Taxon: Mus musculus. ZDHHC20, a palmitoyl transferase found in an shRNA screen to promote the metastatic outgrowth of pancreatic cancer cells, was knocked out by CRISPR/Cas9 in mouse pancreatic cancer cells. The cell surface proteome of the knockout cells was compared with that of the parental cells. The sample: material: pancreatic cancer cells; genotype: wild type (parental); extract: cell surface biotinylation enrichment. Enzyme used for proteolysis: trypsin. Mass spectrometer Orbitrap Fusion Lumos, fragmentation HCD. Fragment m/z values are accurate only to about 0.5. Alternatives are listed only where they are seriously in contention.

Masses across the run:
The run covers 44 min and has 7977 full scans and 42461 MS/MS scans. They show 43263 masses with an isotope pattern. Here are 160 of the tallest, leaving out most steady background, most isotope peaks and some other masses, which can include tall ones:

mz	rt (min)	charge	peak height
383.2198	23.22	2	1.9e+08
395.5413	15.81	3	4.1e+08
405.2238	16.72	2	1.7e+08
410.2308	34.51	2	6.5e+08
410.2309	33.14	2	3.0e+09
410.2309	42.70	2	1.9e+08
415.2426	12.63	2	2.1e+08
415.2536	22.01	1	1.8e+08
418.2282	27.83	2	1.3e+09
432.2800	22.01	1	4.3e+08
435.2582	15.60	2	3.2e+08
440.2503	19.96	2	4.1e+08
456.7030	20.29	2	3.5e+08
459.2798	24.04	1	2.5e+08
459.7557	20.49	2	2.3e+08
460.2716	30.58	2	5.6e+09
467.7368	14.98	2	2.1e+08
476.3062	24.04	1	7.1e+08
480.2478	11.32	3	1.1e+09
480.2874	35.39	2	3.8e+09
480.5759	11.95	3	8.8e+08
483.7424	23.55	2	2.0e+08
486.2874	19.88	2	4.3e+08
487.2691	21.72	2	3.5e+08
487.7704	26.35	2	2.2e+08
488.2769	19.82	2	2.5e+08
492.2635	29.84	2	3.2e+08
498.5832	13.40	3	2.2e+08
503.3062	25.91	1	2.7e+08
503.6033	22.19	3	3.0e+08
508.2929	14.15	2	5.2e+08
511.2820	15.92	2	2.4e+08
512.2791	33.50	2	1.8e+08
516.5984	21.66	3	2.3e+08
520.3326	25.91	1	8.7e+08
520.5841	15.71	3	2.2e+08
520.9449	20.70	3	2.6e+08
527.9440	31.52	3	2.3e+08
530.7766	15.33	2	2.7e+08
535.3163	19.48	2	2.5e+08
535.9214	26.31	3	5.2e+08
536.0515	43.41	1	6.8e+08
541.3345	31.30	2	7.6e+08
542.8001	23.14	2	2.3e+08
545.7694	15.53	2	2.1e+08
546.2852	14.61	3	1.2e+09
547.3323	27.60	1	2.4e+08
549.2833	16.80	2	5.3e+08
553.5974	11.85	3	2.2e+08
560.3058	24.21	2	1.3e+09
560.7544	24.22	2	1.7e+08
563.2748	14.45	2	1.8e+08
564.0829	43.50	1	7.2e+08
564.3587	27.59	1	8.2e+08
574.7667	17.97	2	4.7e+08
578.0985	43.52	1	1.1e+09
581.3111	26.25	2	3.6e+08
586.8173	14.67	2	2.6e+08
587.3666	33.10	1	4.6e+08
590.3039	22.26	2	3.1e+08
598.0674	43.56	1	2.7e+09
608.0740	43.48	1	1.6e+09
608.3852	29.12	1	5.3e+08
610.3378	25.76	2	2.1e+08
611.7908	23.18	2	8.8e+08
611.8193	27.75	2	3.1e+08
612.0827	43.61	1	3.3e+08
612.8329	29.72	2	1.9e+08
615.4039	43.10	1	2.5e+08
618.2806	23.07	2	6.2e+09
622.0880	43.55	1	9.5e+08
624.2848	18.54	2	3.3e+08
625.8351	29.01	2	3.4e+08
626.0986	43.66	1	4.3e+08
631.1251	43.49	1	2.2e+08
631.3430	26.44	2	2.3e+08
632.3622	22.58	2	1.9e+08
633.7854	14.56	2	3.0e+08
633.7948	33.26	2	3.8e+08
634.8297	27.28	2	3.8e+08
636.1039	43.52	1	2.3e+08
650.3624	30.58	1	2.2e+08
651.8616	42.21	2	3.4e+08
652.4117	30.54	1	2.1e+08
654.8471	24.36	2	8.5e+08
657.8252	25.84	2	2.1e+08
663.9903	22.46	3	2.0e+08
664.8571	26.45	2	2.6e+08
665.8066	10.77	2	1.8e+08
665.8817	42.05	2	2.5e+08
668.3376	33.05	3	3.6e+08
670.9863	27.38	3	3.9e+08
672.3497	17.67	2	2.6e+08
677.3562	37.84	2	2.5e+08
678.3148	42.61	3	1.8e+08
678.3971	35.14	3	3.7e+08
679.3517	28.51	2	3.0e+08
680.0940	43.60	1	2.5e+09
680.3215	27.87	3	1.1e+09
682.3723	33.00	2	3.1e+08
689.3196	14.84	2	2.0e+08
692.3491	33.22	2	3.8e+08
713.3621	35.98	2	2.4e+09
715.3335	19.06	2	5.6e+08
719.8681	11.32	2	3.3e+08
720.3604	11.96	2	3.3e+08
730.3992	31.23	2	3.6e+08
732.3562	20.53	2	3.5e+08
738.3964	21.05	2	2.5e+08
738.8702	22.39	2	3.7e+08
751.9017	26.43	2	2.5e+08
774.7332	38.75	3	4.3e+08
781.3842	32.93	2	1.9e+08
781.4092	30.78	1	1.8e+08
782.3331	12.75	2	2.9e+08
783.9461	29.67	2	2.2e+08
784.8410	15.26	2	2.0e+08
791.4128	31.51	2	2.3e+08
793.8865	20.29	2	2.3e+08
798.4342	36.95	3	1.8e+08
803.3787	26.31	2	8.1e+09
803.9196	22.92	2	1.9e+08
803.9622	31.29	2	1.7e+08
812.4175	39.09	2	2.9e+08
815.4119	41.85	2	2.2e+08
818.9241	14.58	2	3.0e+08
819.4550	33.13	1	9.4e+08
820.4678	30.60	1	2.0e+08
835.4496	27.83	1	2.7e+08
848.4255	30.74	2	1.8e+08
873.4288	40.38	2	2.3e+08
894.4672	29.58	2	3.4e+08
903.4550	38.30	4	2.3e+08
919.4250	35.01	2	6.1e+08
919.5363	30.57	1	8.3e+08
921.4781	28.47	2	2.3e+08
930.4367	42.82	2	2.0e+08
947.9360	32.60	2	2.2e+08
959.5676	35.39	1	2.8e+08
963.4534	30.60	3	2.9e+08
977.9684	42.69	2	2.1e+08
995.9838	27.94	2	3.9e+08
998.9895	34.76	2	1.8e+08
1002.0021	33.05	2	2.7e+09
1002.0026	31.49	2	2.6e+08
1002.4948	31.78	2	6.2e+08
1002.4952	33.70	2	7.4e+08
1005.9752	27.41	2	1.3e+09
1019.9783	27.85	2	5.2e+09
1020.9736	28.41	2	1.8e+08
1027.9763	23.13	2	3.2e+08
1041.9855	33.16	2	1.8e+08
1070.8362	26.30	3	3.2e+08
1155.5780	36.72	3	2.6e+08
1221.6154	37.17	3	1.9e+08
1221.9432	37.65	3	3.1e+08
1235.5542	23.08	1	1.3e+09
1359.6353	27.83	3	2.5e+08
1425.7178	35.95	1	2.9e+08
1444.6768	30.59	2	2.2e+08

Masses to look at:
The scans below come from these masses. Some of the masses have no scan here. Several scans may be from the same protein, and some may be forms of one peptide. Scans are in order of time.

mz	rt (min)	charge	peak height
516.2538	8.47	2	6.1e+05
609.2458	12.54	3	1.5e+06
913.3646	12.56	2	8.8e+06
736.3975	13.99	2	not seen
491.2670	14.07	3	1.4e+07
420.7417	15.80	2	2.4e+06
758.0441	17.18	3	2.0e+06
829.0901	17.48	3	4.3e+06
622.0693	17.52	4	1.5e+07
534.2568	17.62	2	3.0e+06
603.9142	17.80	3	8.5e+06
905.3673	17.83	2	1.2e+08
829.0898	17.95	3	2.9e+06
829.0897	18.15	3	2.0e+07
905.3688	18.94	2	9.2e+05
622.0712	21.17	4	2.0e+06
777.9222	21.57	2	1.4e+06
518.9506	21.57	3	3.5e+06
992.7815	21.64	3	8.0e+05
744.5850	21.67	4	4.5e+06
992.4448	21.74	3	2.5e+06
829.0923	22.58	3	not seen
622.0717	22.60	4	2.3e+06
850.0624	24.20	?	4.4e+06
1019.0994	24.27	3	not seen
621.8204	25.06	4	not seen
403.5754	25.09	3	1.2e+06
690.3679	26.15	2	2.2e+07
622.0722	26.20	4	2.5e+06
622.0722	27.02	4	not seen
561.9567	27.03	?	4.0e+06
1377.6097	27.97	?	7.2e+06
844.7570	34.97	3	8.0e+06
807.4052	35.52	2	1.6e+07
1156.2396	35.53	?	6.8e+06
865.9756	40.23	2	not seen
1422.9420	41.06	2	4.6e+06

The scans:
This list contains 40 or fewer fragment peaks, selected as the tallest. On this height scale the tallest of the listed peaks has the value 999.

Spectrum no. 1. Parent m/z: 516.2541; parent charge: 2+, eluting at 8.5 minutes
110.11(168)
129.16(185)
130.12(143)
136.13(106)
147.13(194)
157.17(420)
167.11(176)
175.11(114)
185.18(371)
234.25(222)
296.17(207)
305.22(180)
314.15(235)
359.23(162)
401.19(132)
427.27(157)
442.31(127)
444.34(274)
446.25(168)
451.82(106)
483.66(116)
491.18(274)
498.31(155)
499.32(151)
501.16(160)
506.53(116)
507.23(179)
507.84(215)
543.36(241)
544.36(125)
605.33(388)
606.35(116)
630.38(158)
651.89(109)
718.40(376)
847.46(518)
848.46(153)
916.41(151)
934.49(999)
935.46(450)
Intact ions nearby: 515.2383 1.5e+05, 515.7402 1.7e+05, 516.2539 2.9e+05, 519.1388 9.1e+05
First choice: PSELNGEASK
ID confidence: high, 99%
Close rivals: none close
Matched peaks:
129.16,y1-H2O+
147.13,y1+
157.17,a2+
167.11,b2-H2O+
185.18,b2+
234.25,y2+
296.17,b3-H2O+
305.22,y3+
314.15,b3+
427.27,b4+
491.18,y5+
507.23,p-H2O++
605.33,y6+
606.35,y6+ isotope
718.40,y7+
847.46,y8+
848.46,y8+ isotope
934.49,y9+
935.46,y9+ isotope

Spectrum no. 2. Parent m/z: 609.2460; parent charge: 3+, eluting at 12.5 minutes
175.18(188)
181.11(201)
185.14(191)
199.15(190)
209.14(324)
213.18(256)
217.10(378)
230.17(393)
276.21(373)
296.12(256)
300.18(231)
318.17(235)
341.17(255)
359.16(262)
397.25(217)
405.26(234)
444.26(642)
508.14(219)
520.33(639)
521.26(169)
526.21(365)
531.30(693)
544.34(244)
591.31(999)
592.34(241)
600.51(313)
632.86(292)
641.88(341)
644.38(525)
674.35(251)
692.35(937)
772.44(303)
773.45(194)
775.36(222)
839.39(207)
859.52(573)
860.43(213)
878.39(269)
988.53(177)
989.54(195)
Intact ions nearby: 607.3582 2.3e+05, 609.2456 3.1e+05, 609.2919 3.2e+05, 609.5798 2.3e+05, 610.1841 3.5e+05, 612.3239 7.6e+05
First choice: EPSETPDQCM[Oxidation]TADETR
ID confidence: high, 99%
Close rivals: none close
Matched peaks:
175.18,y1+
199.15,a2+
209.14,b2-H2O+
276.21,y2+
296.12,b3-H2O+ or y5++
405.26,y3+
520.33,y4+
521.26,y4+ isotope
526.21,b5-H2O+
544.34,b5+
591.31,y5+
592.34,y5+ isotope
632.86,y11-H2O++
641.88,y11++
674.35,y6-H2O+
692.35,y6+
839.39,y7+

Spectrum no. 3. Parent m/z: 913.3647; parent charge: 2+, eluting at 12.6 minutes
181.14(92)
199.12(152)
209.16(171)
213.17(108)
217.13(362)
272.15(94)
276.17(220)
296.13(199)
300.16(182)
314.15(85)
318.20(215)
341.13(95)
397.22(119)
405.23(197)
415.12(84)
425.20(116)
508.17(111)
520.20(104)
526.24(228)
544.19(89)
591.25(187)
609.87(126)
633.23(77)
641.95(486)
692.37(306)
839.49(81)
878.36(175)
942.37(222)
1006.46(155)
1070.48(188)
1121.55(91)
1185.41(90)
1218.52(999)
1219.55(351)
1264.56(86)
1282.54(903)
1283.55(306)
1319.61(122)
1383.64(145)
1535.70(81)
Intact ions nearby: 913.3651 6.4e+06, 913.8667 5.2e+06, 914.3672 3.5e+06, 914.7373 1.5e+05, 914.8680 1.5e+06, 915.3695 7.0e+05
Same neutral mass as scan 2, at another charge and at about the same time. Recurring here: scan 2's b5+, y2+, y3+, y4+, y5+, y6+, y7+ and y11++.
First choice: EPSETPDQCM[Oxidation]TADETR
ID confidence: high, 99%
Close rivals: none close
Matched peaks:
199.12,a2+
209.16,b2-H2O+
276.17,y2+
296.13,b3-H2O+
314.15,b3+
405.23,y3+
415.12,a4+
425.20,b4-H2O+
520.20,y4+
526.24,b5-H2O+
544.19,b5+
591.25,y5+
641.95,y11++
692.37,y6+
839.49,y7+
942.37,y8+
1070.48,y9+
1185.41,y10+
1218.52,b11-NH3+
1219.55,b11-NH3+ isotope
1264.56,y11-H2O+
1282.54,y11+
1283.55,y11+ isotope
1383.64,y12+

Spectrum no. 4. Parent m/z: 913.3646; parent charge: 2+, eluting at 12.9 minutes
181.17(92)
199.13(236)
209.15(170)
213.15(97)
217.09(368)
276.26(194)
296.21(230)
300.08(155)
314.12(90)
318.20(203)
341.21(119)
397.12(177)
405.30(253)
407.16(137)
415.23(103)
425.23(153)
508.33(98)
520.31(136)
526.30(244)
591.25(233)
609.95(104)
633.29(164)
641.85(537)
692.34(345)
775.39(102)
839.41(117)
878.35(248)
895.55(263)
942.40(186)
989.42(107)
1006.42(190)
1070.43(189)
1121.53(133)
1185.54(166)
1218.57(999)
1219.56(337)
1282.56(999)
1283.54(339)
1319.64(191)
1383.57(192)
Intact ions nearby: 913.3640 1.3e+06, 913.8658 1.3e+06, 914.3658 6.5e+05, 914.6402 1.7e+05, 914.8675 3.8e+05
The same precursor as scan 3 and at about the same time. Shared peaks include scan 3's y6+, y7+, y8+, y9+, y10+, y11+, y11++ and y12+.
First choice: EPSETPDQCM[Oxidation]TADETR
ID confidence: high, 99%
Close rivals: none close
Matched peaks:
199.13,a2+
209.15,b2-H2O+
276.26,y2+
296.21,b3-H2O+
314.12,b3+
405.30,y3+
415.23,a4+
425.23,b4-H2O+
520.31,y4+
526.30,b5-H2O+
591.25,y5+
641.85,y11++
692.34,y6+
839.41,y7+
942.40,y8+
1070.43,y9+
1185.54,y10+
1282.56,y11+
1283.54,y11+ isotope
1383.57,y12+

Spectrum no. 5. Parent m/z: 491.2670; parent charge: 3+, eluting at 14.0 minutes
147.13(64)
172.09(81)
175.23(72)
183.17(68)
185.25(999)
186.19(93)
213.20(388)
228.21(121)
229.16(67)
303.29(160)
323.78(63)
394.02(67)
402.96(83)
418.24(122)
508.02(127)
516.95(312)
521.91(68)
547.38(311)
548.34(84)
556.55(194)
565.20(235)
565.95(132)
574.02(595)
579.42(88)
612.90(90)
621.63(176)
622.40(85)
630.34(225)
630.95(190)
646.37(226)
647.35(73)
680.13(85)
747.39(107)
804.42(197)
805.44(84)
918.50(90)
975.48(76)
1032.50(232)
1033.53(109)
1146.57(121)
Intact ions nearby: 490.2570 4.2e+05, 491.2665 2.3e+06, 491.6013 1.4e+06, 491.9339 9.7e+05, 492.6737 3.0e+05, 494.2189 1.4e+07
First choice: LVINGGNGTVEDRK
ID confidence: high, 99%
Close rivals: none close
Matched peaks:
147.13,y1+
185.25,a2+
213.20,b2+
303.29,y2+
323.78,y5++
402.96,y7++
418.24,y3+
516.95,y10++
547.38,y4+
548.34,y4+ isotope
574.02,y11++
630.34,y12++
646.37,y5+
647.35,y5+ isotope
680.13,y13++
747.39,y6+
804.42,y7+
805.44,y7+ isotope
918.50,y8+
975.48,y9+
1032.50,y10+
1033.53,y10+ isotope
1146.57,y11+

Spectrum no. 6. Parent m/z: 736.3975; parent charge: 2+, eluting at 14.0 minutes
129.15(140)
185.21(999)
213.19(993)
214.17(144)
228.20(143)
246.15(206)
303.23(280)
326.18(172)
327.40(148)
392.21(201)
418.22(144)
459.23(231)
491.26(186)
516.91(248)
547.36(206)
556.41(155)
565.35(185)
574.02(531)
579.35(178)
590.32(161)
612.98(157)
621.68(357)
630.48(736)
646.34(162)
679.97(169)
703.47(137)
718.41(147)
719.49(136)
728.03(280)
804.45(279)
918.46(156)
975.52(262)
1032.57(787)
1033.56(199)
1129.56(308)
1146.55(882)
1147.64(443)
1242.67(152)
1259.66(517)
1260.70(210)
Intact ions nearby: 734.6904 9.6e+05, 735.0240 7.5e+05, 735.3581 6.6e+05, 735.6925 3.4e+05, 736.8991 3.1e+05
Same neutral mass as scan 5, in a different charge state and at about the same time. The peaks in common include scan 5's y8+, y9+, y10+, y10++, y11+, y11++, y12++ and y13++.
First choice: LVINGGNGTVEDRK
ID confidence: high, 99%
Close rivals: none close
Matched peaks:
129.15,y1-H2O+
185.21,a2+
213.19,b2+
303.23,y2+
326.18,b3+
418.22,y3+
516.91,y10++
547.36,y4+
574.02,y11++
630.48,y12++
646.34,y5+
679.97,y13++
804.45,y7+
918.46,y8+
975.52,y9+
1032.57,y10+
1033.56,y10+ isotope
1129.56,y11-NH3+
1146.55,y11+
1147.64,y11+ isotope
1242.67,y12-NH3+
1259.66,y12+
1260.70,y12+ isotope

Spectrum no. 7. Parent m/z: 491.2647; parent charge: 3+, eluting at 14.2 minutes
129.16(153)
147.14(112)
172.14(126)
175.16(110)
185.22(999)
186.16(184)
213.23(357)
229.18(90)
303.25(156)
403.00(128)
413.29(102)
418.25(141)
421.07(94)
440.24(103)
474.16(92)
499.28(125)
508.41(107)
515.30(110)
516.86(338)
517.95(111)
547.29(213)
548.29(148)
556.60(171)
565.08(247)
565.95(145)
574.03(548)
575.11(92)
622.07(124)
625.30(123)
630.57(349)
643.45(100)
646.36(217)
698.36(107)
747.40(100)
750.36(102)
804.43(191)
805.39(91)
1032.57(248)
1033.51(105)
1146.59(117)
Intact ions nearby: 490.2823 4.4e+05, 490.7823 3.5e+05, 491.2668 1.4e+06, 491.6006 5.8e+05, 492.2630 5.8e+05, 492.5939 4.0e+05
Same precursor as scan 5 and at about the same time. The peaks in common include that scan's y6+, y7+, y7++, y10+, y10++, y11+, y11++ and y12++.
First choice: LVINGGNGTVEDRK
ID confidence: high, 99%
Close rivals: none close
Matched peaks:
129.16,y1-H2O+
147.14,y1+
185.22,a2+
213.23,b2+
303.25,y2+
403.00,y7++
418.25,y3+
440.24,b4+
516.86,y10++
547.29,y4+
574.03,y11++
630.57,y12++
646.36,y5+
747.40,y6+
804.43,y7+
805.39,y7+ isotope
1032.57,y10+
1033.51,y10+ isotope
1146.59,y11+

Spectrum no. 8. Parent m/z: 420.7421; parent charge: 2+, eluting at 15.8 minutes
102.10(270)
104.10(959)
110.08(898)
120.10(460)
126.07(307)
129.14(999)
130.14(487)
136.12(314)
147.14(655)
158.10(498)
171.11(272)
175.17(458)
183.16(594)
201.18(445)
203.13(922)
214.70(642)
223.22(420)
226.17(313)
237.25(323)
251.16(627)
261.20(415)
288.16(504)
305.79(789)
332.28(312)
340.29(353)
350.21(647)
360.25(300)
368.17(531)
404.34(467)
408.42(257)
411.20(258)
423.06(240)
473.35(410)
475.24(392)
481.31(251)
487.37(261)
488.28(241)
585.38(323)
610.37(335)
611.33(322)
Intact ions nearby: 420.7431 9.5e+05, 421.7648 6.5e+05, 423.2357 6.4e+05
First choice: MVHLVNK
ID confidence: high, 99%
Close rivals: none close
Matched peaks:
110.08,imm. H
129.14,y1-H2O+
147.14,y1+
203.13,a2+
237.25,y4++
261.20,y2+
305.79,y5++
340.29,a3+
350.21,b3-H2O+
360.25,y3+
368.17,b3+
473.35,y4+
481.31,b4+
610.37,y5+

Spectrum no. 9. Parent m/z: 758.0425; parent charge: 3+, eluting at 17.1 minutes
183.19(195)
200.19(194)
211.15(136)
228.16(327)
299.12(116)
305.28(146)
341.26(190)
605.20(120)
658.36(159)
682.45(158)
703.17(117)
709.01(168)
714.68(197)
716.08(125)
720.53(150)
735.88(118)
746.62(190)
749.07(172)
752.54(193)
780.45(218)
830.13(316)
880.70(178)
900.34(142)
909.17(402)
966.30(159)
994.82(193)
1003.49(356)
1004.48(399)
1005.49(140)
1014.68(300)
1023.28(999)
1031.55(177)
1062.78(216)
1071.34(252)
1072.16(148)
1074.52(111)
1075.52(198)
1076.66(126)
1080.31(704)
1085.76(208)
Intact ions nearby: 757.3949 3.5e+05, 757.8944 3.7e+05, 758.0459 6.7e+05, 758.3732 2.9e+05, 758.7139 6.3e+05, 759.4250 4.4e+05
First choice: INGGNGTVEDRKPSELNGEASK
ID confidence: high, 99%
Close rivals: none close
Matched peaks:
200.19,a2+
211.15,b2-NH3+
228.16,b2+
305.28,y3+
605.20,y6+
658.36,y12++
682.45,y20+++
716.08,y13++
720.53,y21+++
780.45,y14++
830.13,y15++
880.70,y16++
909.17,y17++
966.30,y18++
994.82,y19++
1023.28,y20++
1031.55,y10+
1080.31,y21++

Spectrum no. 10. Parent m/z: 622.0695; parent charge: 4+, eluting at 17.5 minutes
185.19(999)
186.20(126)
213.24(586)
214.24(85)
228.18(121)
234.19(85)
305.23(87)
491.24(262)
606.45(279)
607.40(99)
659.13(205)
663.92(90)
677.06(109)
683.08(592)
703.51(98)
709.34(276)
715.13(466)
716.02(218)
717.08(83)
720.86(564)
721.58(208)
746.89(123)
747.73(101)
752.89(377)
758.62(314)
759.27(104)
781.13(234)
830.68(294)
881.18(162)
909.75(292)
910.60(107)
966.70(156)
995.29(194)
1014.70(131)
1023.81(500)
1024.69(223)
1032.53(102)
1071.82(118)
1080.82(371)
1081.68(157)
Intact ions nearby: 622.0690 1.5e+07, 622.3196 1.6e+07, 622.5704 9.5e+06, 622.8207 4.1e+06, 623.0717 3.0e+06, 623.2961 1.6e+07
Against scan 9, the neutral mass is about 213.14 Da heavier. Recurring here: that scan's y3+, y16++, y18++, y19++ and y21+++.
First choice: LVINGGNGTVEDRKPSELN[Deamidated]GEASK
ID confidence: fairly high, 95%
Close rivals: none close
Matched peaks:
185.19,a2+
213.24,b2+
234.19,y2+
305.23,y3+
491.24,y5+
606.45,y6+
607.40,y6+ isotope
659.13,y12++
683.08,y20+++
720.86,y21+++
758.62,y22+++
781.13,y14++
830.68,y15++
881.18,y16++
909.75,y17++
966.70,y18++
995.29,y19++
1014.70,y20-H2O++ or y10-H2O+
1023.81,y20++
1032.53,y10+
1080.82,y21++

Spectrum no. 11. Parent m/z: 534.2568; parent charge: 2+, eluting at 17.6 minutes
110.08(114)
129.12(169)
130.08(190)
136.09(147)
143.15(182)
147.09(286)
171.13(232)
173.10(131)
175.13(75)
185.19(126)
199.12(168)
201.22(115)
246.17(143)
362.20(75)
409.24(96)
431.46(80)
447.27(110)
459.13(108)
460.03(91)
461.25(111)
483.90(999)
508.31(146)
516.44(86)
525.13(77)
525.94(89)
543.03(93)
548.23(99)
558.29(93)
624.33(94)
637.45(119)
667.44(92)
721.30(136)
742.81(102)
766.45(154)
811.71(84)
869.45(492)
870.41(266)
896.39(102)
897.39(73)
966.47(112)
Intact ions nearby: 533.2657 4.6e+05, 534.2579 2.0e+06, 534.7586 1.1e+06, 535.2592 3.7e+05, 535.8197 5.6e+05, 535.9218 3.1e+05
First choice: TPCEEVYVK
ID confidence: high, 99%
Close rivals: none close
Matched peaks:
129.12,y1-H2O+
130.08,y1-NH3+
136.09,imm. Y
147.09,y1+
171.13,a2+
199.12,b2+
246.17,y2+
409.24,y3+
483.90,y8++
508.31,y4+
525.13,p-H2O++
637.45,y5+
766.45,y6+
869.45,y7+
870.41,y7+ isotope
966.47,y8+

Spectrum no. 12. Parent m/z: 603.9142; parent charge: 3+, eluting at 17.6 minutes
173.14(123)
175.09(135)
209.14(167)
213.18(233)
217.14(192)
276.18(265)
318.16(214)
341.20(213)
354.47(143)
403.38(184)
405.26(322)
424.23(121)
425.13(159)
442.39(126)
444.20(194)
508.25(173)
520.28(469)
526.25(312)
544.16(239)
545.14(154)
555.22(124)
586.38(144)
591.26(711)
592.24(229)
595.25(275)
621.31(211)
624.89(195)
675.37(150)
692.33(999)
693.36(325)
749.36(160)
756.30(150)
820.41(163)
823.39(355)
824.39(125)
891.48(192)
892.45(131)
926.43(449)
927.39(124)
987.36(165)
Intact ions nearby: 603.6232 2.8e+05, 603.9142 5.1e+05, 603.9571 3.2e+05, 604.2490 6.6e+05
Relative to scan 4, the neutral mass is about 15.99 Da lighter. Recurring here: scan 4's y2+, y3+, y4+, y5+ and y6+. Moved by the same mass: that scan's y7+ to 823.39, y8+ to 926.43.
First choice: EPSETPDQCMTADETR
ID confidence: high, 99%
Close rivals: none close
Matched peaks:
175.09,y1+
209.14,b2-H2O+
276.18,y2+
405.26,y3+
425.13,b4-H2O+
520.28,y4+
526.25,b5-H2O+
544.16,b5+
591.26,y5+
592.24,y5+ isotope
624.89,y11-H2O++
675.37,y12-H2O++ or y6-NH3+
692.33,y6+
693.36,y6+ isotope
756.30,b7+
823.39,y7+
824.39,y7+ isotope
926.43,y8+
927.39,y8+ isotope
987.36,b9+

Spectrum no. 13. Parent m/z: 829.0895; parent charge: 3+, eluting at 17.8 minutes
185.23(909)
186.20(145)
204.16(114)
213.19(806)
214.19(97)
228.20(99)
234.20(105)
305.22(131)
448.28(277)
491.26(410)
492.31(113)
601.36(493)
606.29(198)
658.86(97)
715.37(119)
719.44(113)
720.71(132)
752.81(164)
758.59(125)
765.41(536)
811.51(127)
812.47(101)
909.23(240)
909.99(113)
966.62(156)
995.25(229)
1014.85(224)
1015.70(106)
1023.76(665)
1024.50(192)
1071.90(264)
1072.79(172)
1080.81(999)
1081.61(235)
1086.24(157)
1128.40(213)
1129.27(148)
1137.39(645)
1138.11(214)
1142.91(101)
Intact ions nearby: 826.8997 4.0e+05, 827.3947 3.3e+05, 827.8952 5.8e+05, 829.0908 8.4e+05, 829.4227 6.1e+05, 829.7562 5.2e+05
Same neutral mass as scan 10, in a different charge state and at about the same time. The peaks in common include that scan's y6+, y12++, y18++, y19++, y20++, y21++, y21+++ and y22+++.
First choice: LVINGGNGTVEDRKPSELN[Deamidated]GEASK
ID confidence: high, 98%
Close rivals: none close
Matched peaks:
185.23,a2+
213.19,b2+
234.20,y2+
305.22,y3+
491.26,y5+
492.31,y5+ isotope
606.29,y6+
658.86,y12++
719.44,y7+
720.71,y21+++
758.59,y22+++
966.62,y18++
995.25,y19++
1023.76,y20++
1080.81,y21++
1137.39,y22++

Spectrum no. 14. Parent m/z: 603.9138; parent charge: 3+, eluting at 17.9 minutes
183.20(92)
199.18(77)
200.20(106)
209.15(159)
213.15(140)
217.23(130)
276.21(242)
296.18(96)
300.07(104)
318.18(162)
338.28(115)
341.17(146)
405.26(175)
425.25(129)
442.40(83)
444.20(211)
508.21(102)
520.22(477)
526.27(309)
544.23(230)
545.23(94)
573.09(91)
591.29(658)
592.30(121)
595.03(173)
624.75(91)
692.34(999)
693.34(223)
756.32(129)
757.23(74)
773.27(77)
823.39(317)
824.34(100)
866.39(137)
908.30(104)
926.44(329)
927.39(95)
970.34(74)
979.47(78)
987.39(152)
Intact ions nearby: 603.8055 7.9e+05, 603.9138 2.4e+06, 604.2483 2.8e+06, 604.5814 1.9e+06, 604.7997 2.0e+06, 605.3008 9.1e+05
The same precursor as scan 12 and at about the same time. The peaks in common include scan 12's b9+, y2+, y3+, y4+, y5+, y6+, y7+ and y8+.
First choice: EPSETPDQCMTADETR
ID confidence: high, 99%
Close rivals: none close
Matched peaks:
199.18,a2+
209.15,b2-H2O+
276.21,y2+
296.18,b3-H2O+ or y5++
405.26,y3+
425.25,b4-H2O+
520.22,y4+
526.27,b5-H2O+
544.23,b5+
545.23,b5+ isotope
591.29,y5+
592.30,y5+ isotope
624.75,y11-H2O++
692.34,y6+
693.34,y6+ isotope
756.32,b7+
757.23,b7+ isotope
823.39,y7+
824.34,y7+ isotope
866.39,b8-H2O+
926.44,y8+
927.39,y8+ isotope
970.34,b9-NH3+
987.39,b9+

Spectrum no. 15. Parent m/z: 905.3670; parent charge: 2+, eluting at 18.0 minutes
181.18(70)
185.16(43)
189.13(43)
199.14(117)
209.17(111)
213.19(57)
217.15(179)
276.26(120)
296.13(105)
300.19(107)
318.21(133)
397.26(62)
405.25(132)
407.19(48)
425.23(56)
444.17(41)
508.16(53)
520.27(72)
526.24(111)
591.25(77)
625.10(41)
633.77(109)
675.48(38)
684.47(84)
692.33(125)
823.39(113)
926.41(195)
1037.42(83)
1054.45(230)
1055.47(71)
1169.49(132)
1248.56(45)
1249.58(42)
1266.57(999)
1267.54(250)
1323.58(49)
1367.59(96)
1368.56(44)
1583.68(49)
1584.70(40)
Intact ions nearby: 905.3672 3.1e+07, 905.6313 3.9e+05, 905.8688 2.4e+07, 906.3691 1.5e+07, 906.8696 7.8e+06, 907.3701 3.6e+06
The same neutral mass as scan 14, at another charge and at about the same time. Recurring here: scan 14's y2+, y3+, y4+, y5+, y6+, y7+ and y8+.
First choice: EPSETPDQCMTADETR
ID confidence: high, 99%
Close rivals: none close
Matched peaks:
199.14,a2+
209.17,b2-H2O+
276.26,y2+
296.13,b3-H2O+
405.25,y3+
425.23,b4-H2O+
520.27,y4+
526.24,b5-H2O+
591.25,y5+
633.77,y11++
684.47,y12++
692.33,y6+
823.39,y7+
926.41,y8+
1037.42,y9-NH3+
1054.45,y9+
1055.47,y9+ isotope
1169.49,y10+
1248.56,y11-H2O+
1266.57,y11+
1267.54,y11+ isotope
1367.59,y12+
1368.56,y12+ isotope
1583.68,y14+
1584.70,y14+ isotope

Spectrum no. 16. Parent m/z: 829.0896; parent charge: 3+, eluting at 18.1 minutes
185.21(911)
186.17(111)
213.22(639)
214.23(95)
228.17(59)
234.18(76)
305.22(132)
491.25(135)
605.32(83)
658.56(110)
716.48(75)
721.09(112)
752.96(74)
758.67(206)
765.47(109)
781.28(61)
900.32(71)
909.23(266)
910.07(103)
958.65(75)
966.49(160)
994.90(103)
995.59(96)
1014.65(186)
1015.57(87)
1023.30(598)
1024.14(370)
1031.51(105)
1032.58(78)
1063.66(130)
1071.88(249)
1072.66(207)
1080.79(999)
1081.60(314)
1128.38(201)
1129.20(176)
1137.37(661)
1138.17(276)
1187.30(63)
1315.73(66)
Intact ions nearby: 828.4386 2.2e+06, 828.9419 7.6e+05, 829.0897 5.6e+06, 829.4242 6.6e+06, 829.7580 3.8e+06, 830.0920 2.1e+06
The same precursor as scan 13 and at about the same time. A modification may sit on another residue here, which would move the fragments between the two sites. The peaks in common include that scan's y12++, y18++, y19++, y20++, y21++, y21+++, y22++ and y22+++.
First choice: LVINGGN[Deamidated]GTVEDRKPSELNGEASK
ID confidence: low, 55%
Close rivals: LVINGGNGTVEDRKPSELN[Deamidated]GEASK - very low, 25%
Positional isomers that this scan does not fully resolve.
Matched peaks (best match):
185.21,a2+
213.22,b2+
234.18,y2+
305.22,y3+
491.25,y5+
605.32,y6+
658.56,y12++
721.09,y21+++
758.67,y22+++
909.23,y17++
966.49,y18++
994.90,y19++
1014.65,y20-H2O++ or y10-NH3+
1023.30,y20++
1031.51,y10+
1032.58,y10+ isotope
1080.79,y21++
1137.37,y22++
1315.73,y12+

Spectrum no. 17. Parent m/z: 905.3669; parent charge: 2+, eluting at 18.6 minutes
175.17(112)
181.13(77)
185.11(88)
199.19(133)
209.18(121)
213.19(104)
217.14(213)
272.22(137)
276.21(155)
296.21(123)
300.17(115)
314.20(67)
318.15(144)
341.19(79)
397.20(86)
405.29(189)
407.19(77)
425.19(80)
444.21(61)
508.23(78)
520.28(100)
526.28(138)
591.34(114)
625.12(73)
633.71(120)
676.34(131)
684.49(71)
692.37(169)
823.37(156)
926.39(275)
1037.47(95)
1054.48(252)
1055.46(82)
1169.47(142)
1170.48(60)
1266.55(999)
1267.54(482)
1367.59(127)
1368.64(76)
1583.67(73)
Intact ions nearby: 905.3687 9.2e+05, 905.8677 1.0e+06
The same precursor as scan 15. Shared peaks include that scan's y8+, y9+, y10+, y11+, y11++, y12+, y12++ and y14+.
First choice: EPSETPDQCMTADETR
ID confidence: high, 99%
Close rivals: none close
Matched peaks:
175.17,y1+
199.19,a2+
209.18,b2-H2O+
276.21,y2+
296.21,b3-H2O+
314.20,b3+
405.29,y3+
425.19,b4-H2O+
520.28,y4+
526.28,b5-H2O+
591.34,y5+
633.71,y11++
684.49,y12++
692.37,y6+
823.37,y7+
926.39,y8+
1037.47,y9-NH3+
1054.48,y9+
1055.46,y9+ isotope
1169.47,y10+
1170.48,y10+ isotope
1266.55,y11+
1267.54,y11+ isotope
1367.59,y12+
1368.64,y12+ isotope
1583.67,y14+

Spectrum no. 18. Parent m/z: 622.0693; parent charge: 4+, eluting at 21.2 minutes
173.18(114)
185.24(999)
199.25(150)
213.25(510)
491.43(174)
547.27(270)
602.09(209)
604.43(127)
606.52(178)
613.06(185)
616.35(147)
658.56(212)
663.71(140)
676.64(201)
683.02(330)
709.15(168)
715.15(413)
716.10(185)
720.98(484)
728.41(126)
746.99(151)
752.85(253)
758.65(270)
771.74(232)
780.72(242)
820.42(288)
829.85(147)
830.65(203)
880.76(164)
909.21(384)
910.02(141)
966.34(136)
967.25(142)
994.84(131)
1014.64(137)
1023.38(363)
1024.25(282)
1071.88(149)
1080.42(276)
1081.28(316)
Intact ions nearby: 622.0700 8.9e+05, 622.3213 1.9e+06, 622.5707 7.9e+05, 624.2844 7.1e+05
The same precursor as scan 10, but 4 min later. The peaks in common include that scan's b2+, y5+, y6+, y15++, y20++, y20+++, y21+++ and y22+++.
First choice: LVINGGNGTVEDRKPSELN[Deamidated]GEASK
ID confidence: low, 60%
Close rivals: LVINGGN[Deamidated]GTVEDRKPSELNGEASK - very low, 20%
Positional isomers that this scan does not fully resolve.
Matched peaks (best match):
185.24,a2+
213.25,b2+
491.43,y5+
606.52,y6+
663.71,b13++
683.02,y20+++
720.98,y21+++
758.65,y22+++
780.72,b23+++ or y14++
830.65,y15++
909.21,y17++
1014.64,y10-H2O+ or y20-H2O++
1023.38,y20++
1071.88,y21-H2O++

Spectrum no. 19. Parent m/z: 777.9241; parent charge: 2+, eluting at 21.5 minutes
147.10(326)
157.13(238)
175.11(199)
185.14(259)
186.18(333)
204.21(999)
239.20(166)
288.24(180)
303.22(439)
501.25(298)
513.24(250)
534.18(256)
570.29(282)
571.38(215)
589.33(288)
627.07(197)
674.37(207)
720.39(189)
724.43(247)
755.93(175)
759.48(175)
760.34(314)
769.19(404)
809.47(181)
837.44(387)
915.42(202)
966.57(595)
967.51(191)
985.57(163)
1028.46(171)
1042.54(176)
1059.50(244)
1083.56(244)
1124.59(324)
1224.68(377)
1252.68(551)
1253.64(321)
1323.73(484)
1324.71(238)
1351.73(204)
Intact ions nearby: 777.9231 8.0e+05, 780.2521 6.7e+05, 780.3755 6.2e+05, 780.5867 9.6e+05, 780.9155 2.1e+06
First choice: VRAWGPGLETGQVGK
ID confidence: high, 99%
Close rivals: none close
Matched peaks:
147.10,y1+
186.18,y2-H2O+
204.21,y2+
239.20,b2-NH3+
303.22,y3+
513.24,b4+
570.29,b5+
589.33,y6+
627.07,b12++
724.43,b7+
769.19,p-H2O++
809.47,a8+
837.44,b8+
966.57,b9+
985.57,y10+
1042.54,y11+
1124.59,b11+
1252.68,b12+
1253.64,b12+ isotope
1351.73,b13+

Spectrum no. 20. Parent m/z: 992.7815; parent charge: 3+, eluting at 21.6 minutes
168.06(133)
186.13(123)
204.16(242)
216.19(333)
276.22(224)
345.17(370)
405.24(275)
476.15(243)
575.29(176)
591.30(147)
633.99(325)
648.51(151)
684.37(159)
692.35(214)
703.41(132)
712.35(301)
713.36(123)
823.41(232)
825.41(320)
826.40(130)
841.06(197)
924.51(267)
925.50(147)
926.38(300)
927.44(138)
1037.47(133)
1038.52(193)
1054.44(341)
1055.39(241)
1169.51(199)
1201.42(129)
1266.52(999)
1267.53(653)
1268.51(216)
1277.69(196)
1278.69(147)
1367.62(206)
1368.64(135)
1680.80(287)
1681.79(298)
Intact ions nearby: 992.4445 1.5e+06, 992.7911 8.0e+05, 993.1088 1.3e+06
First choice: SQEMVHLVNKEPSETPDQCMTADETR isolated at M+1
ID confidence: high, 99%
Close rivals: none close
Matched peaks:
216.19,b2+
276.22,y2+
345.17,b3+
405.24,y3+
476.15,b4+
575.29,b5+
591.30,y5+
633.99,y11++
648.51,b11++
692.35,y6+
712.35,b6+
713.36,b6+ isotope
823.41,y7+
825.41,b7+
826.40,b7+ isotope
841.06,y15++
924.51,b8+
925.50,b8+ isotope
926.38,y8+
927.44,y8+ isotope
1037.47,y9-NH3+
1038.52,b9+
1054.44,y9+
1055.39,y9+ isotope
1169.51,y10+
1201.42,y21++
1266.52,y11+
1267.53,y11+ isotope
1367.62,y12+
1368.64,y12+ isotope
1680.80,y15+
1681.79,y15+ isotope

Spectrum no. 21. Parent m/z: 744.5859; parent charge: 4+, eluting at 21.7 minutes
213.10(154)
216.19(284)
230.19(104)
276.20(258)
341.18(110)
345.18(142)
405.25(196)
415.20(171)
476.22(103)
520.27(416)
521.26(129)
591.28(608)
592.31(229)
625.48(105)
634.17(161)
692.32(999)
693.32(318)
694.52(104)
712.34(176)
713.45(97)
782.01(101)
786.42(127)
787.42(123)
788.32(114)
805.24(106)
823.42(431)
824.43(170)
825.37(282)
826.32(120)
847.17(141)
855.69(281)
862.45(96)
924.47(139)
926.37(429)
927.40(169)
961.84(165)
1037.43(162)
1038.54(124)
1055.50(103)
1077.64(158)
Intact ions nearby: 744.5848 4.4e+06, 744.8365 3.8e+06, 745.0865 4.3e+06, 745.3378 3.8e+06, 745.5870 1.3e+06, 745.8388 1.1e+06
Relative to scan 12, the neutral mass is about 1165.59 Da heavier. Recurring here: that scan's y2+, y3+, y4+, y5+, y6+, y7+ and y8+.
First choice: SQEMVHLVNKEPSETPDQCMTADETR
ID confidence: high, 99%
Close rivals: none close
Matched peaks:
216.19,b2+
276.20,y2+
345.18,b3+
405.25,y3+
476.22,b4+
520.27,y4+
521.26,y4+ isotope
591.28,y5+
592.31,y5+ isotope
692.32,y6+
693.32,y6+ isotope
712.34,b6+
713.45,b6+ isotope
823.42,y7+
824.43,y7+ isotope
825.37,b7+
826.32,b7+ isotope
855.69,b15++
924.47,b8+
926.37,y8+
927.40,y8+ isotope
961.84,b17++
1037.43,y9-NH3+

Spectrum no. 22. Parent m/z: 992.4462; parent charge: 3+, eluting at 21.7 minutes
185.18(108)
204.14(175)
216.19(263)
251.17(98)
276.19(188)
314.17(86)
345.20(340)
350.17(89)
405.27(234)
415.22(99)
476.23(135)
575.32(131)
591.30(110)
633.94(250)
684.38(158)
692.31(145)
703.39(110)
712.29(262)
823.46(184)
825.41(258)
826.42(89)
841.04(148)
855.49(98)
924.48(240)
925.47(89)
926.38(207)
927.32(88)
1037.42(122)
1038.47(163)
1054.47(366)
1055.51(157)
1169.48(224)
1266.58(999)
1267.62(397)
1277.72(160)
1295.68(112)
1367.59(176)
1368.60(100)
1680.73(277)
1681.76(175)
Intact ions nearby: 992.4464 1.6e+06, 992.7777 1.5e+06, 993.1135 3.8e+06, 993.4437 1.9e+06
The same neutral mass as scan 21, at another charge and at about the same time. The peaks in common include that scan's b8+, b15++, y2+, y3+, y5+, y6+, y7+ and y8+.
First choice: SQEMVHLVNKEPSETPDQCMTADETR
ID confidence: high, 99%
Close rivals: none close
Matched peaks:
216.19,b2+
276.19,y2+
345.20,b3+
405.27,y3+
476.23,b4+
575.32,b5+
591.30,y5+
633.94,y11++
692.31,y6+
712.29,b6+
823.46,y7+
825.41,b7+
826.42,b7+ isotope
841.04,y15++
855.49,b15++
924.48,b8+
925.47,b8+ isotope
926.38,y8+
927.32,y8+ isotope
1037.42,y9-NH3+
1038.47,b9+
1054.47,y9+
1055.51,y9+ isotope
1169.48,y10+
1266.58,y11+
1267.62,y11+ isotope
1295.68,b11+
1367.59,y12+
1368.60,y12+ isotope
1680.73,y15+
1681.76,y15+ isotope

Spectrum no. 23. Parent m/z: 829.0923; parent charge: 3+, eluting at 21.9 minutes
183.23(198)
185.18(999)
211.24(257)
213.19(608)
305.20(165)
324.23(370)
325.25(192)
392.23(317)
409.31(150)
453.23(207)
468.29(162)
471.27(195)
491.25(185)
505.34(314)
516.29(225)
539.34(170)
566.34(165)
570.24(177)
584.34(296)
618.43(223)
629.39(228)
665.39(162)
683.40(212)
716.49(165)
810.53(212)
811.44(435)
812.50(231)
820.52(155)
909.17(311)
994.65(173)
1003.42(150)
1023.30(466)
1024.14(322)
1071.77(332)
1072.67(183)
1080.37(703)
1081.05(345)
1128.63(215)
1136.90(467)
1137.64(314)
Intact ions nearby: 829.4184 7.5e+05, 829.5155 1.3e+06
First choice: LVIN[Deamidated]GGNGTVEDRKPSELNGEASK
ID confidence: very low, 30%
Close rivals: LVINGGNGTVEDRKPSELN[Deamidated]GEASK - very low, 25%; LVINGGN[Deamidated]GTVEDRKPSELNGEASK - very low, 20%
Positional isomers that this scan does not fully resolve.
Matched peaks (best match):
185.18,a2+
213.19,b2+
305.20,y3+
491.25,y5+
516.29,y10++
909.17,y17++
994.65,y19++
1023.30,y20++
1080.37,y21++
1136.90,y22++

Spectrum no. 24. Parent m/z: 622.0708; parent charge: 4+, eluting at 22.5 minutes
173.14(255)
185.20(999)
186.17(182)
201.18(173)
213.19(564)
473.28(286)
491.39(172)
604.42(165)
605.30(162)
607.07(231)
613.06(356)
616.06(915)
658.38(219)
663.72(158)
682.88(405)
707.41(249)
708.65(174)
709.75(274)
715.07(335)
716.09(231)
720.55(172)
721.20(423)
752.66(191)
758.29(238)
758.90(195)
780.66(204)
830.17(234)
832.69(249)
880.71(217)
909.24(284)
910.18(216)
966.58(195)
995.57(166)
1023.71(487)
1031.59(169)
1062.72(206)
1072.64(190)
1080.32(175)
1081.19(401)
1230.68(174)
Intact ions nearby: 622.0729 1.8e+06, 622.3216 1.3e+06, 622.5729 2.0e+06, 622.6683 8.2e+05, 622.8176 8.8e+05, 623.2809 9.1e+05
The same precursor as scan 10, but 5 min later. A modification may sit on another residue here, which would move the fragments between the two sites. Shared peaks include that scan's b2+, y5+, y16++, y18++, y20++, y20+++ and y21++.
First choice: LVINGGN[Deamidated]GTVEDRKPSELNGEASK
ID confidence: low, 60%
Close rivals: LVIN[Deamidated]GGNGTVEDRKPSELNGEASK - very low, 10%; LVINGGNGTVEDR[Deamidated]KPSELNGEASK - very low, 5%
Positional isomers that this scan does not fully resolve.
Matched peaks (best match):
185.20,a2+
213.19,b2+
473.28,y5-H2O+
491.39,y5+
658.38,y12++
663.72,b13++ or y19+++
682.88,y20+++
780.66,y14++ or b23+++
830.17,y15++
880.71,y16++
909.24,y17++
966.58,y18++
1023.71,y20++
1031.59,y10+
1080.32,y21++

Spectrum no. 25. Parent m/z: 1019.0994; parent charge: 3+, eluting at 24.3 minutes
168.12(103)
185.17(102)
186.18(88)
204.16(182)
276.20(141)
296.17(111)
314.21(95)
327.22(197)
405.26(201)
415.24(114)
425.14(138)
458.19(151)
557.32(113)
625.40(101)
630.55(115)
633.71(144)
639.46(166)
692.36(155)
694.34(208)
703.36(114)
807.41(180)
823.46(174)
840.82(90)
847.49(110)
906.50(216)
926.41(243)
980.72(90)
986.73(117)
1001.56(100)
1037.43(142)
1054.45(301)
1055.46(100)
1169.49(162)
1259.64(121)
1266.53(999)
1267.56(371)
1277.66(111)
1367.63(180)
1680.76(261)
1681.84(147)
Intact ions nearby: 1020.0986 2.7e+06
Compared with scan 22, this peptide measures about 79.96 Da heavier. Recurring here: that scan's y8+, y9+, y10+, y11+, y11++, y12+, y15+ and y15++. Moved by the same mass: scan 22's b3+ to 425.14.
First choice: S[Phospho]QEMVHLVNKEPSETPDQCMTADETR
ID confidence: high, 98%
Close rivals: none close
Matched peaks:
276.20,y2+
296.17,b2+ or y5++
327.22,b3-H3PO4+
405.26,y3+
425.14,b3+
458.19,b4-H3PO4+
557.32,b5-H3PO4+
633.71,y11++
639.46,b11-H3PO4++
692.36,y6+
694.34,b6-H3PO4+
807.41,b7-H3PO4+
823.46,y7+
840.82,y15++
906.50,b8-H3PO4+
926.41,y8+
986.73,p-H3PO4+++
1001.56,b17++
1037.43,y9-NH3+
1054.45,y9+
1055.46,y9+ isotope
1169.49,y10+
1259.64,b22-H2O++
1266.53,y11+
1267.56,y11+ isotope
1277.66,b11-H3PO4+
1367.63,y12+
1680.76,y15+
1681.84,y15+ isotope

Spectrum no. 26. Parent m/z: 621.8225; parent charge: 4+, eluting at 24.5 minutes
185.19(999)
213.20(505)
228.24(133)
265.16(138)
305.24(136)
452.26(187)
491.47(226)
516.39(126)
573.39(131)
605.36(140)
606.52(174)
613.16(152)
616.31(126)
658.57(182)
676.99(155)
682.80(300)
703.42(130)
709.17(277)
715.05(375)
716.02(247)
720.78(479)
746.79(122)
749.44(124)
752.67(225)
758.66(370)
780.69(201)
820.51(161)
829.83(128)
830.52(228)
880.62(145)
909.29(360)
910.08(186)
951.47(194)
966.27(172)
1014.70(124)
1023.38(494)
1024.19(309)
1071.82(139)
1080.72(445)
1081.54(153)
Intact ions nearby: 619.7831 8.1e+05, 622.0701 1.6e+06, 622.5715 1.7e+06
Relative to scan 13, the neutral mass is about 0.99 Da lighter. The peaks in common include that scan's b2+, y3+, y5+, y12++, y18++, y20++ and y21+++.
First choice: LVINGGNGTVEDRKPSELNGEASK
ID confidence: high, 99%
Close rivals: none close
Matched peaks:
185.19,a2+
213.20,b2+
305.24,y3+
491.47,y5+
516.39,y10++
605.36,y6+
606.52,y17+++
658.57,y12++
682.80,y20+++
720.78,y21+++
780.69,y14++
829.83,y15++
880.62,y16++
909.29,y17++
966.27,y18++
1023.38,y20++

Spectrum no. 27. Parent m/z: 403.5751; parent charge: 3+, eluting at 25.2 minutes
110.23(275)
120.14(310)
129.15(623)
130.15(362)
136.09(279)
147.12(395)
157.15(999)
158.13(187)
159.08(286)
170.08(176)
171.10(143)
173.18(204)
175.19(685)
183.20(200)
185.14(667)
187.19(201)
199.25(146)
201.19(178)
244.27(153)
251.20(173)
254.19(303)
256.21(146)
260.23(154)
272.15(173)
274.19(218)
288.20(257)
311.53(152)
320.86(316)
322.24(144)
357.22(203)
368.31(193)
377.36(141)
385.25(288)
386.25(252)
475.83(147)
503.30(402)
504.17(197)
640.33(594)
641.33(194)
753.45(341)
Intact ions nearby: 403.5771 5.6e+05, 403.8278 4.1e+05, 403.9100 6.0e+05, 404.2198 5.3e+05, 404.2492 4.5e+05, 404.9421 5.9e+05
First choice: ALGTLLHTNLR
ID confidence: fairly high, 90%
Close rivals: none close
Matched peaks:
110.23,imm. H
157.15,a2+ or y1-H2O+
175.19,y1+
185.14,b2+
288.20,y2+
320.86,y5++
368.31,y6-H2O++
377.36,y6++
385.25,y3-NH3+
503.30,y4+
640.33,y5+
641.33,y5+ isotope
753.45,y6+

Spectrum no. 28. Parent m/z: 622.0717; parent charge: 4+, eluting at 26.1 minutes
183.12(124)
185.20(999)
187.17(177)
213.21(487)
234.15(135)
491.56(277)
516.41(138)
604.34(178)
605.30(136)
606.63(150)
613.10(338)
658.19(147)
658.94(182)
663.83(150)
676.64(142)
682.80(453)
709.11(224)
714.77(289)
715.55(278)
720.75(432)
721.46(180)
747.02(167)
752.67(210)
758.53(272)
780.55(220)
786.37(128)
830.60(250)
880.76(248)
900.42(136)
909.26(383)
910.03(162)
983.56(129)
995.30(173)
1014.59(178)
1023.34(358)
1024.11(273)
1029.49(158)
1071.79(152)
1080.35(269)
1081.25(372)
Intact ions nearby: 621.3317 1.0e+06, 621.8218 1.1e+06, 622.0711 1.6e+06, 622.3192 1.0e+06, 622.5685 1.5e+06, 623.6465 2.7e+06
First choice: LVINGGN[Deamidated]GTVEDRKPSELNGEASK
ID confidence: low, 40%
Close rivals: LVIN[Deamidated]GGNGTVEDRKPSELNGEASK - very low, 20%; LVINGGNGTVEDRKPSELN[Deamidated]GEASK - very low, 10%; LVINGGNGTVEDRKPSELNGEASK isolated at M+1 - very low, 10%
Matched peaks (best match):
185.20,a2+
213.21,b2+
234.15,y2+
516.41,y10++
606.63,y17+++
663.83,b13++ or y19+++
682.80,y20+++
720.75,y21+++
758.53,y22+++
780.55,y14++ or b23+++
880.76,y16++
909.26,y17++
995.30,y19++
1014.59,y20-H2O++ or y10-NH3+
1023.34,y20++
1080.35,y21++

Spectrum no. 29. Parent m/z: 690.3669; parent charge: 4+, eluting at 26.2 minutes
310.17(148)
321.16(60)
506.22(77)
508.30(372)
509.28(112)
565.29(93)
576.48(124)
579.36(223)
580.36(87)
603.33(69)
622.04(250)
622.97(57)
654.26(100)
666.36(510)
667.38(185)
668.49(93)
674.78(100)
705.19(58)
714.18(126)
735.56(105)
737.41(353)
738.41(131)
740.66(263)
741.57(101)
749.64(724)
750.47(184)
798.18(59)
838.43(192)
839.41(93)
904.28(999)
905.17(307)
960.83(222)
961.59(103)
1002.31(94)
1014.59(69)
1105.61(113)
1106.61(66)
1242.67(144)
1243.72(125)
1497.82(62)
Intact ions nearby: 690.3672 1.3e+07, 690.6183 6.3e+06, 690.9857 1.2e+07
First choice: no confident match

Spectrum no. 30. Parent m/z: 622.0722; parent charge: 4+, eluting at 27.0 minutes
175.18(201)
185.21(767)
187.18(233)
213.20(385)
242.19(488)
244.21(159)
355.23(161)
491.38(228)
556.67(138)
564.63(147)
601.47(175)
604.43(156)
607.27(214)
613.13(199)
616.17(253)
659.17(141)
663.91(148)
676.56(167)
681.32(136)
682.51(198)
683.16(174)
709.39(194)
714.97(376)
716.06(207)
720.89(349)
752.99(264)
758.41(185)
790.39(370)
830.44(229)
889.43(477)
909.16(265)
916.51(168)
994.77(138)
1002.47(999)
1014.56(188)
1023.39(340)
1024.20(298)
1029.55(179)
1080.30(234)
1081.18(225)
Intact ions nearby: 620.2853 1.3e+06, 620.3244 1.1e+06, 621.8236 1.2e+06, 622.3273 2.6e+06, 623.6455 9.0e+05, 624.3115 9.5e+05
First choice: LVINGGNGTVEDRKPSELN[Deamidated]GEASK
ID confidence: very low, 10%
Close rivals: LVINGGN[Deamidated]GTVEDRKPSELNGEASK - very low, 10%; LVINGGNGTVEDRKPSELNGEASK isolated at M+1 - very low, 10%; LVIN[Deamidated]GGNGTVEDRKPSELNGEASK - very low, 5%
Matched peaks (best match):
185.21,a2+
213.20,b2+
491.38,y5+
659.17,y12++
720.89,y21+++
758.41,y22+++
830.44,y15++ or y8-H2O+
1014.56,y10-H2O+ or y20-H2O++
1023.39,y20++

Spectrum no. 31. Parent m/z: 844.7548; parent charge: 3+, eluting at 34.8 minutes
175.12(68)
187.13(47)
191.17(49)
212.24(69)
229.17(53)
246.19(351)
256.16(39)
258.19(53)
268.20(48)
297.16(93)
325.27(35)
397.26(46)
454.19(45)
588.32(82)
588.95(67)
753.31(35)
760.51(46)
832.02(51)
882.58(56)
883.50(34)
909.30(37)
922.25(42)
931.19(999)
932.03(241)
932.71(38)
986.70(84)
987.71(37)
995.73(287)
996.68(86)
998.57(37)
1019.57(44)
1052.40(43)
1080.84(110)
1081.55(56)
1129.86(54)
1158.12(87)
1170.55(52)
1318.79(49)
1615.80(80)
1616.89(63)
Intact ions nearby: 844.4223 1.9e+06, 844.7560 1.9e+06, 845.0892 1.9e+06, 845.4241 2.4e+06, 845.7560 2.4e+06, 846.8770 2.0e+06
First choice: AFGPGLEPTGCIVDRPAEFTIDAR
ID confidence: fairly high, 90%
Close rivals: none close
Matched peaks:
175.12,y1+
191.17,a2+
229.17,y2-NH3+
246.19,y2+
258.19,b3-H2O+
588.32,y10++
753.31,y21+++
832.02,y15++
882.58,y16++
909.30,b10-H2O+
931.19,y17++
986.70,y18-H2O++
995.73,y18++
1019.57,y9+
1052.40,y19++
1080.84,y20++
1170.55,b23-H2O++

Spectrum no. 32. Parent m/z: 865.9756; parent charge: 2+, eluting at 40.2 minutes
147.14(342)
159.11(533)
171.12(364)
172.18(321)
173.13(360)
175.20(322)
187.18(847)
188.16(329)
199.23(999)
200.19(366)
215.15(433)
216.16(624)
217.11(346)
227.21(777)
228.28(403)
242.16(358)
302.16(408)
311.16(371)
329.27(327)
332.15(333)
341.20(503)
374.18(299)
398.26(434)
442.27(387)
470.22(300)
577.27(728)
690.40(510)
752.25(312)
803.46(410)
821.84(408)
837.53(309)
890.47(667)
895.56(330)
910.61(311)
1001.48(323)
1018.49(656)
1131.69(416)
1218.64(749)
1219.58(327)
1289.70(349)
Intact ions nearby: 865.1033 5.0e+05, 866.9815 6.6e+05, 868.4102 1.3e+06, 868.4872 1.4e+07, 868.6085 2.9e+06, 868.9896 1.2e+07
First choice: IINTASIQSLICNNVK
ID confidence: high, 99%
Close rivals: none close
Matched peaks:
147.14,y1+
199.23,a2+
227.21,b2+
341.20,b3+
442.27,b4+
577.27,y5+
690.40,y6+
803.46,y7+
890.47,y8+
1018.49,y9+
1131.69,y10+
1218.64,y11+
1219.58,y11+ isotope
1289.70,y12+

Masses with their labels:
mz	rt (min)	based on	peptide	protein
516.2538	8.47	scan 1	PSELNGEASK	Cd44
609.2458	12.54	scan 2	EPSETPDQCM[Oxidation]TADETR	Cd44
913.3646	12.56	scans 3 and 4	EPSETPDQCM[Oxidation]TADETR	Cd44
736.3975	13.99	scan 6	LVINGGNGTVEDRK	Cd44
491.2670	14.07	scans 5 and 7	LVINGGNGTVEDRK	Cd44
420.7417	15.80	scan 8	MVHLVNK	Cd44
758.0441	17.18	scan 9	INGGNGTVEDRKPSELNGEASK	Cd44
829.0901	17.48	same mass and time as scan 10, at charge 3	LVINGGNGTVEDRKPSELN[Deamidated]GEASK	Cd44
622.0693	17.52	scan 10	LVINGGNGTVEDRKPSELN[Deamidated]GEASK	Cd44
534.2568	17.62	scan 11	TPCEEVYVK	Flnc
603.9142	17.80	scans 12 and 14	EPSETPDQCMTADETR	Cd44
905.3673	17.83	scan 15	EPSETPDQCMTADETR	Cd44
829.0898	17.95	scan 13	LVINGGNGTVEDRKPSELN[Deamidated]GEASK	Cd44
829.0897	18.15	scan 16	LVINGGN[Deamidated]GTVEDRKPSELNGEASK (uncertain)	Cd44, if the peptide is right
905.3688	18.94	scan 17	EPSETPDQCMTADETR	Cd44
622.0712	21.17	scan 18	LVINGGNGTVEDRKPSELN[Deamidated]GEASK (site uncertain)	Cd44
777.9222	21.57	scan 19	VRAWGPGLETGQVGK	Flnc
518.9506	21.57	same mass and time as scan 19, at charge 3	VRAWGPGLETGQVGK	Flnc
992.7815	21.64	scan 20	SQEMVHLVNKEPSETPDQCMTADETR isolated at M+1	Cd44
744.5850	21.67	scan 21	SQEMVHLVNKEPSETPDQCMTADETR	Cd44
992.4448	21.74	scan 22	SQEMVHLVNKEPSETPDQCMTADETR	Cd44
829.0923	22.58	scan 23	LVIN[Deamidated]GGNGTVEDRKPSELNGEASK (only a guess)	Cd44, if the peptide is right
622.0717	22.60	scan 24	LVINGGN[Deamidated]GTVEDRKPSELNGEASK (uncertain)	Cd44, if the peptide is right
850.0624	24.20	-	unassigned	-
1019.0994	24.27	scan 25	S[Phospho]QEMVHLVNKEPSETPDQCMTADETR	Cd44
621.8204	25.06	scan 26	LVINGGNGTVEDRKPSELNGEASK	Cd44
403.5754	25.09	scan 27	ALGTLLHTNLR	-
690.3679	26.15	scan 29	unassigned	-
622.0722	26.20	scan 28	LVINGGN[Deamidated]GTVEDRKPSELNGEASK (only a guess)	Cd44, if the peptide is right
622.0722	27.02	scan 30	LVINGGNGTVEDRKPSELN[Deamidated]GEASK (only a guess)	Cd44, if the peptide is right
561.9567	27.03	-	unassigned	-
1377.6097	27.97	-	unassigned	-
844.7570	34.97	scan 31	AFGPGLEPTGCIVDRPAEFTIDAR	Flnc
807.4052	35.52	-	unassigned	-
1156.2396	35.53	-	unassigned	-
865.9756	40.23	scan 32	IINTASIQSLICNNVK	Ptgs2
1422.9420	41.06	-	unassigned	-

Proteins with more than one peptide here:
- Scans 1, 2, 3, 4, 5, 6, 7, 8, 9, 10, 12, 13, 14, 15, 17, 18, 20, 21, 22, 25 and 26: 7 peptides of CD44 antigen (Cd44, P15379). These scans cover residues 718-767 of its 778 residues. Scans 16, 23, 24, 28 and 30 may belong here too.
- Scans 11, 19 and 31: 3 peptides of Filamin-C (Flnc, Q8VHX6). These scans cover residues 575-589, 673-696 and 2678-2686 of its 2726 residues.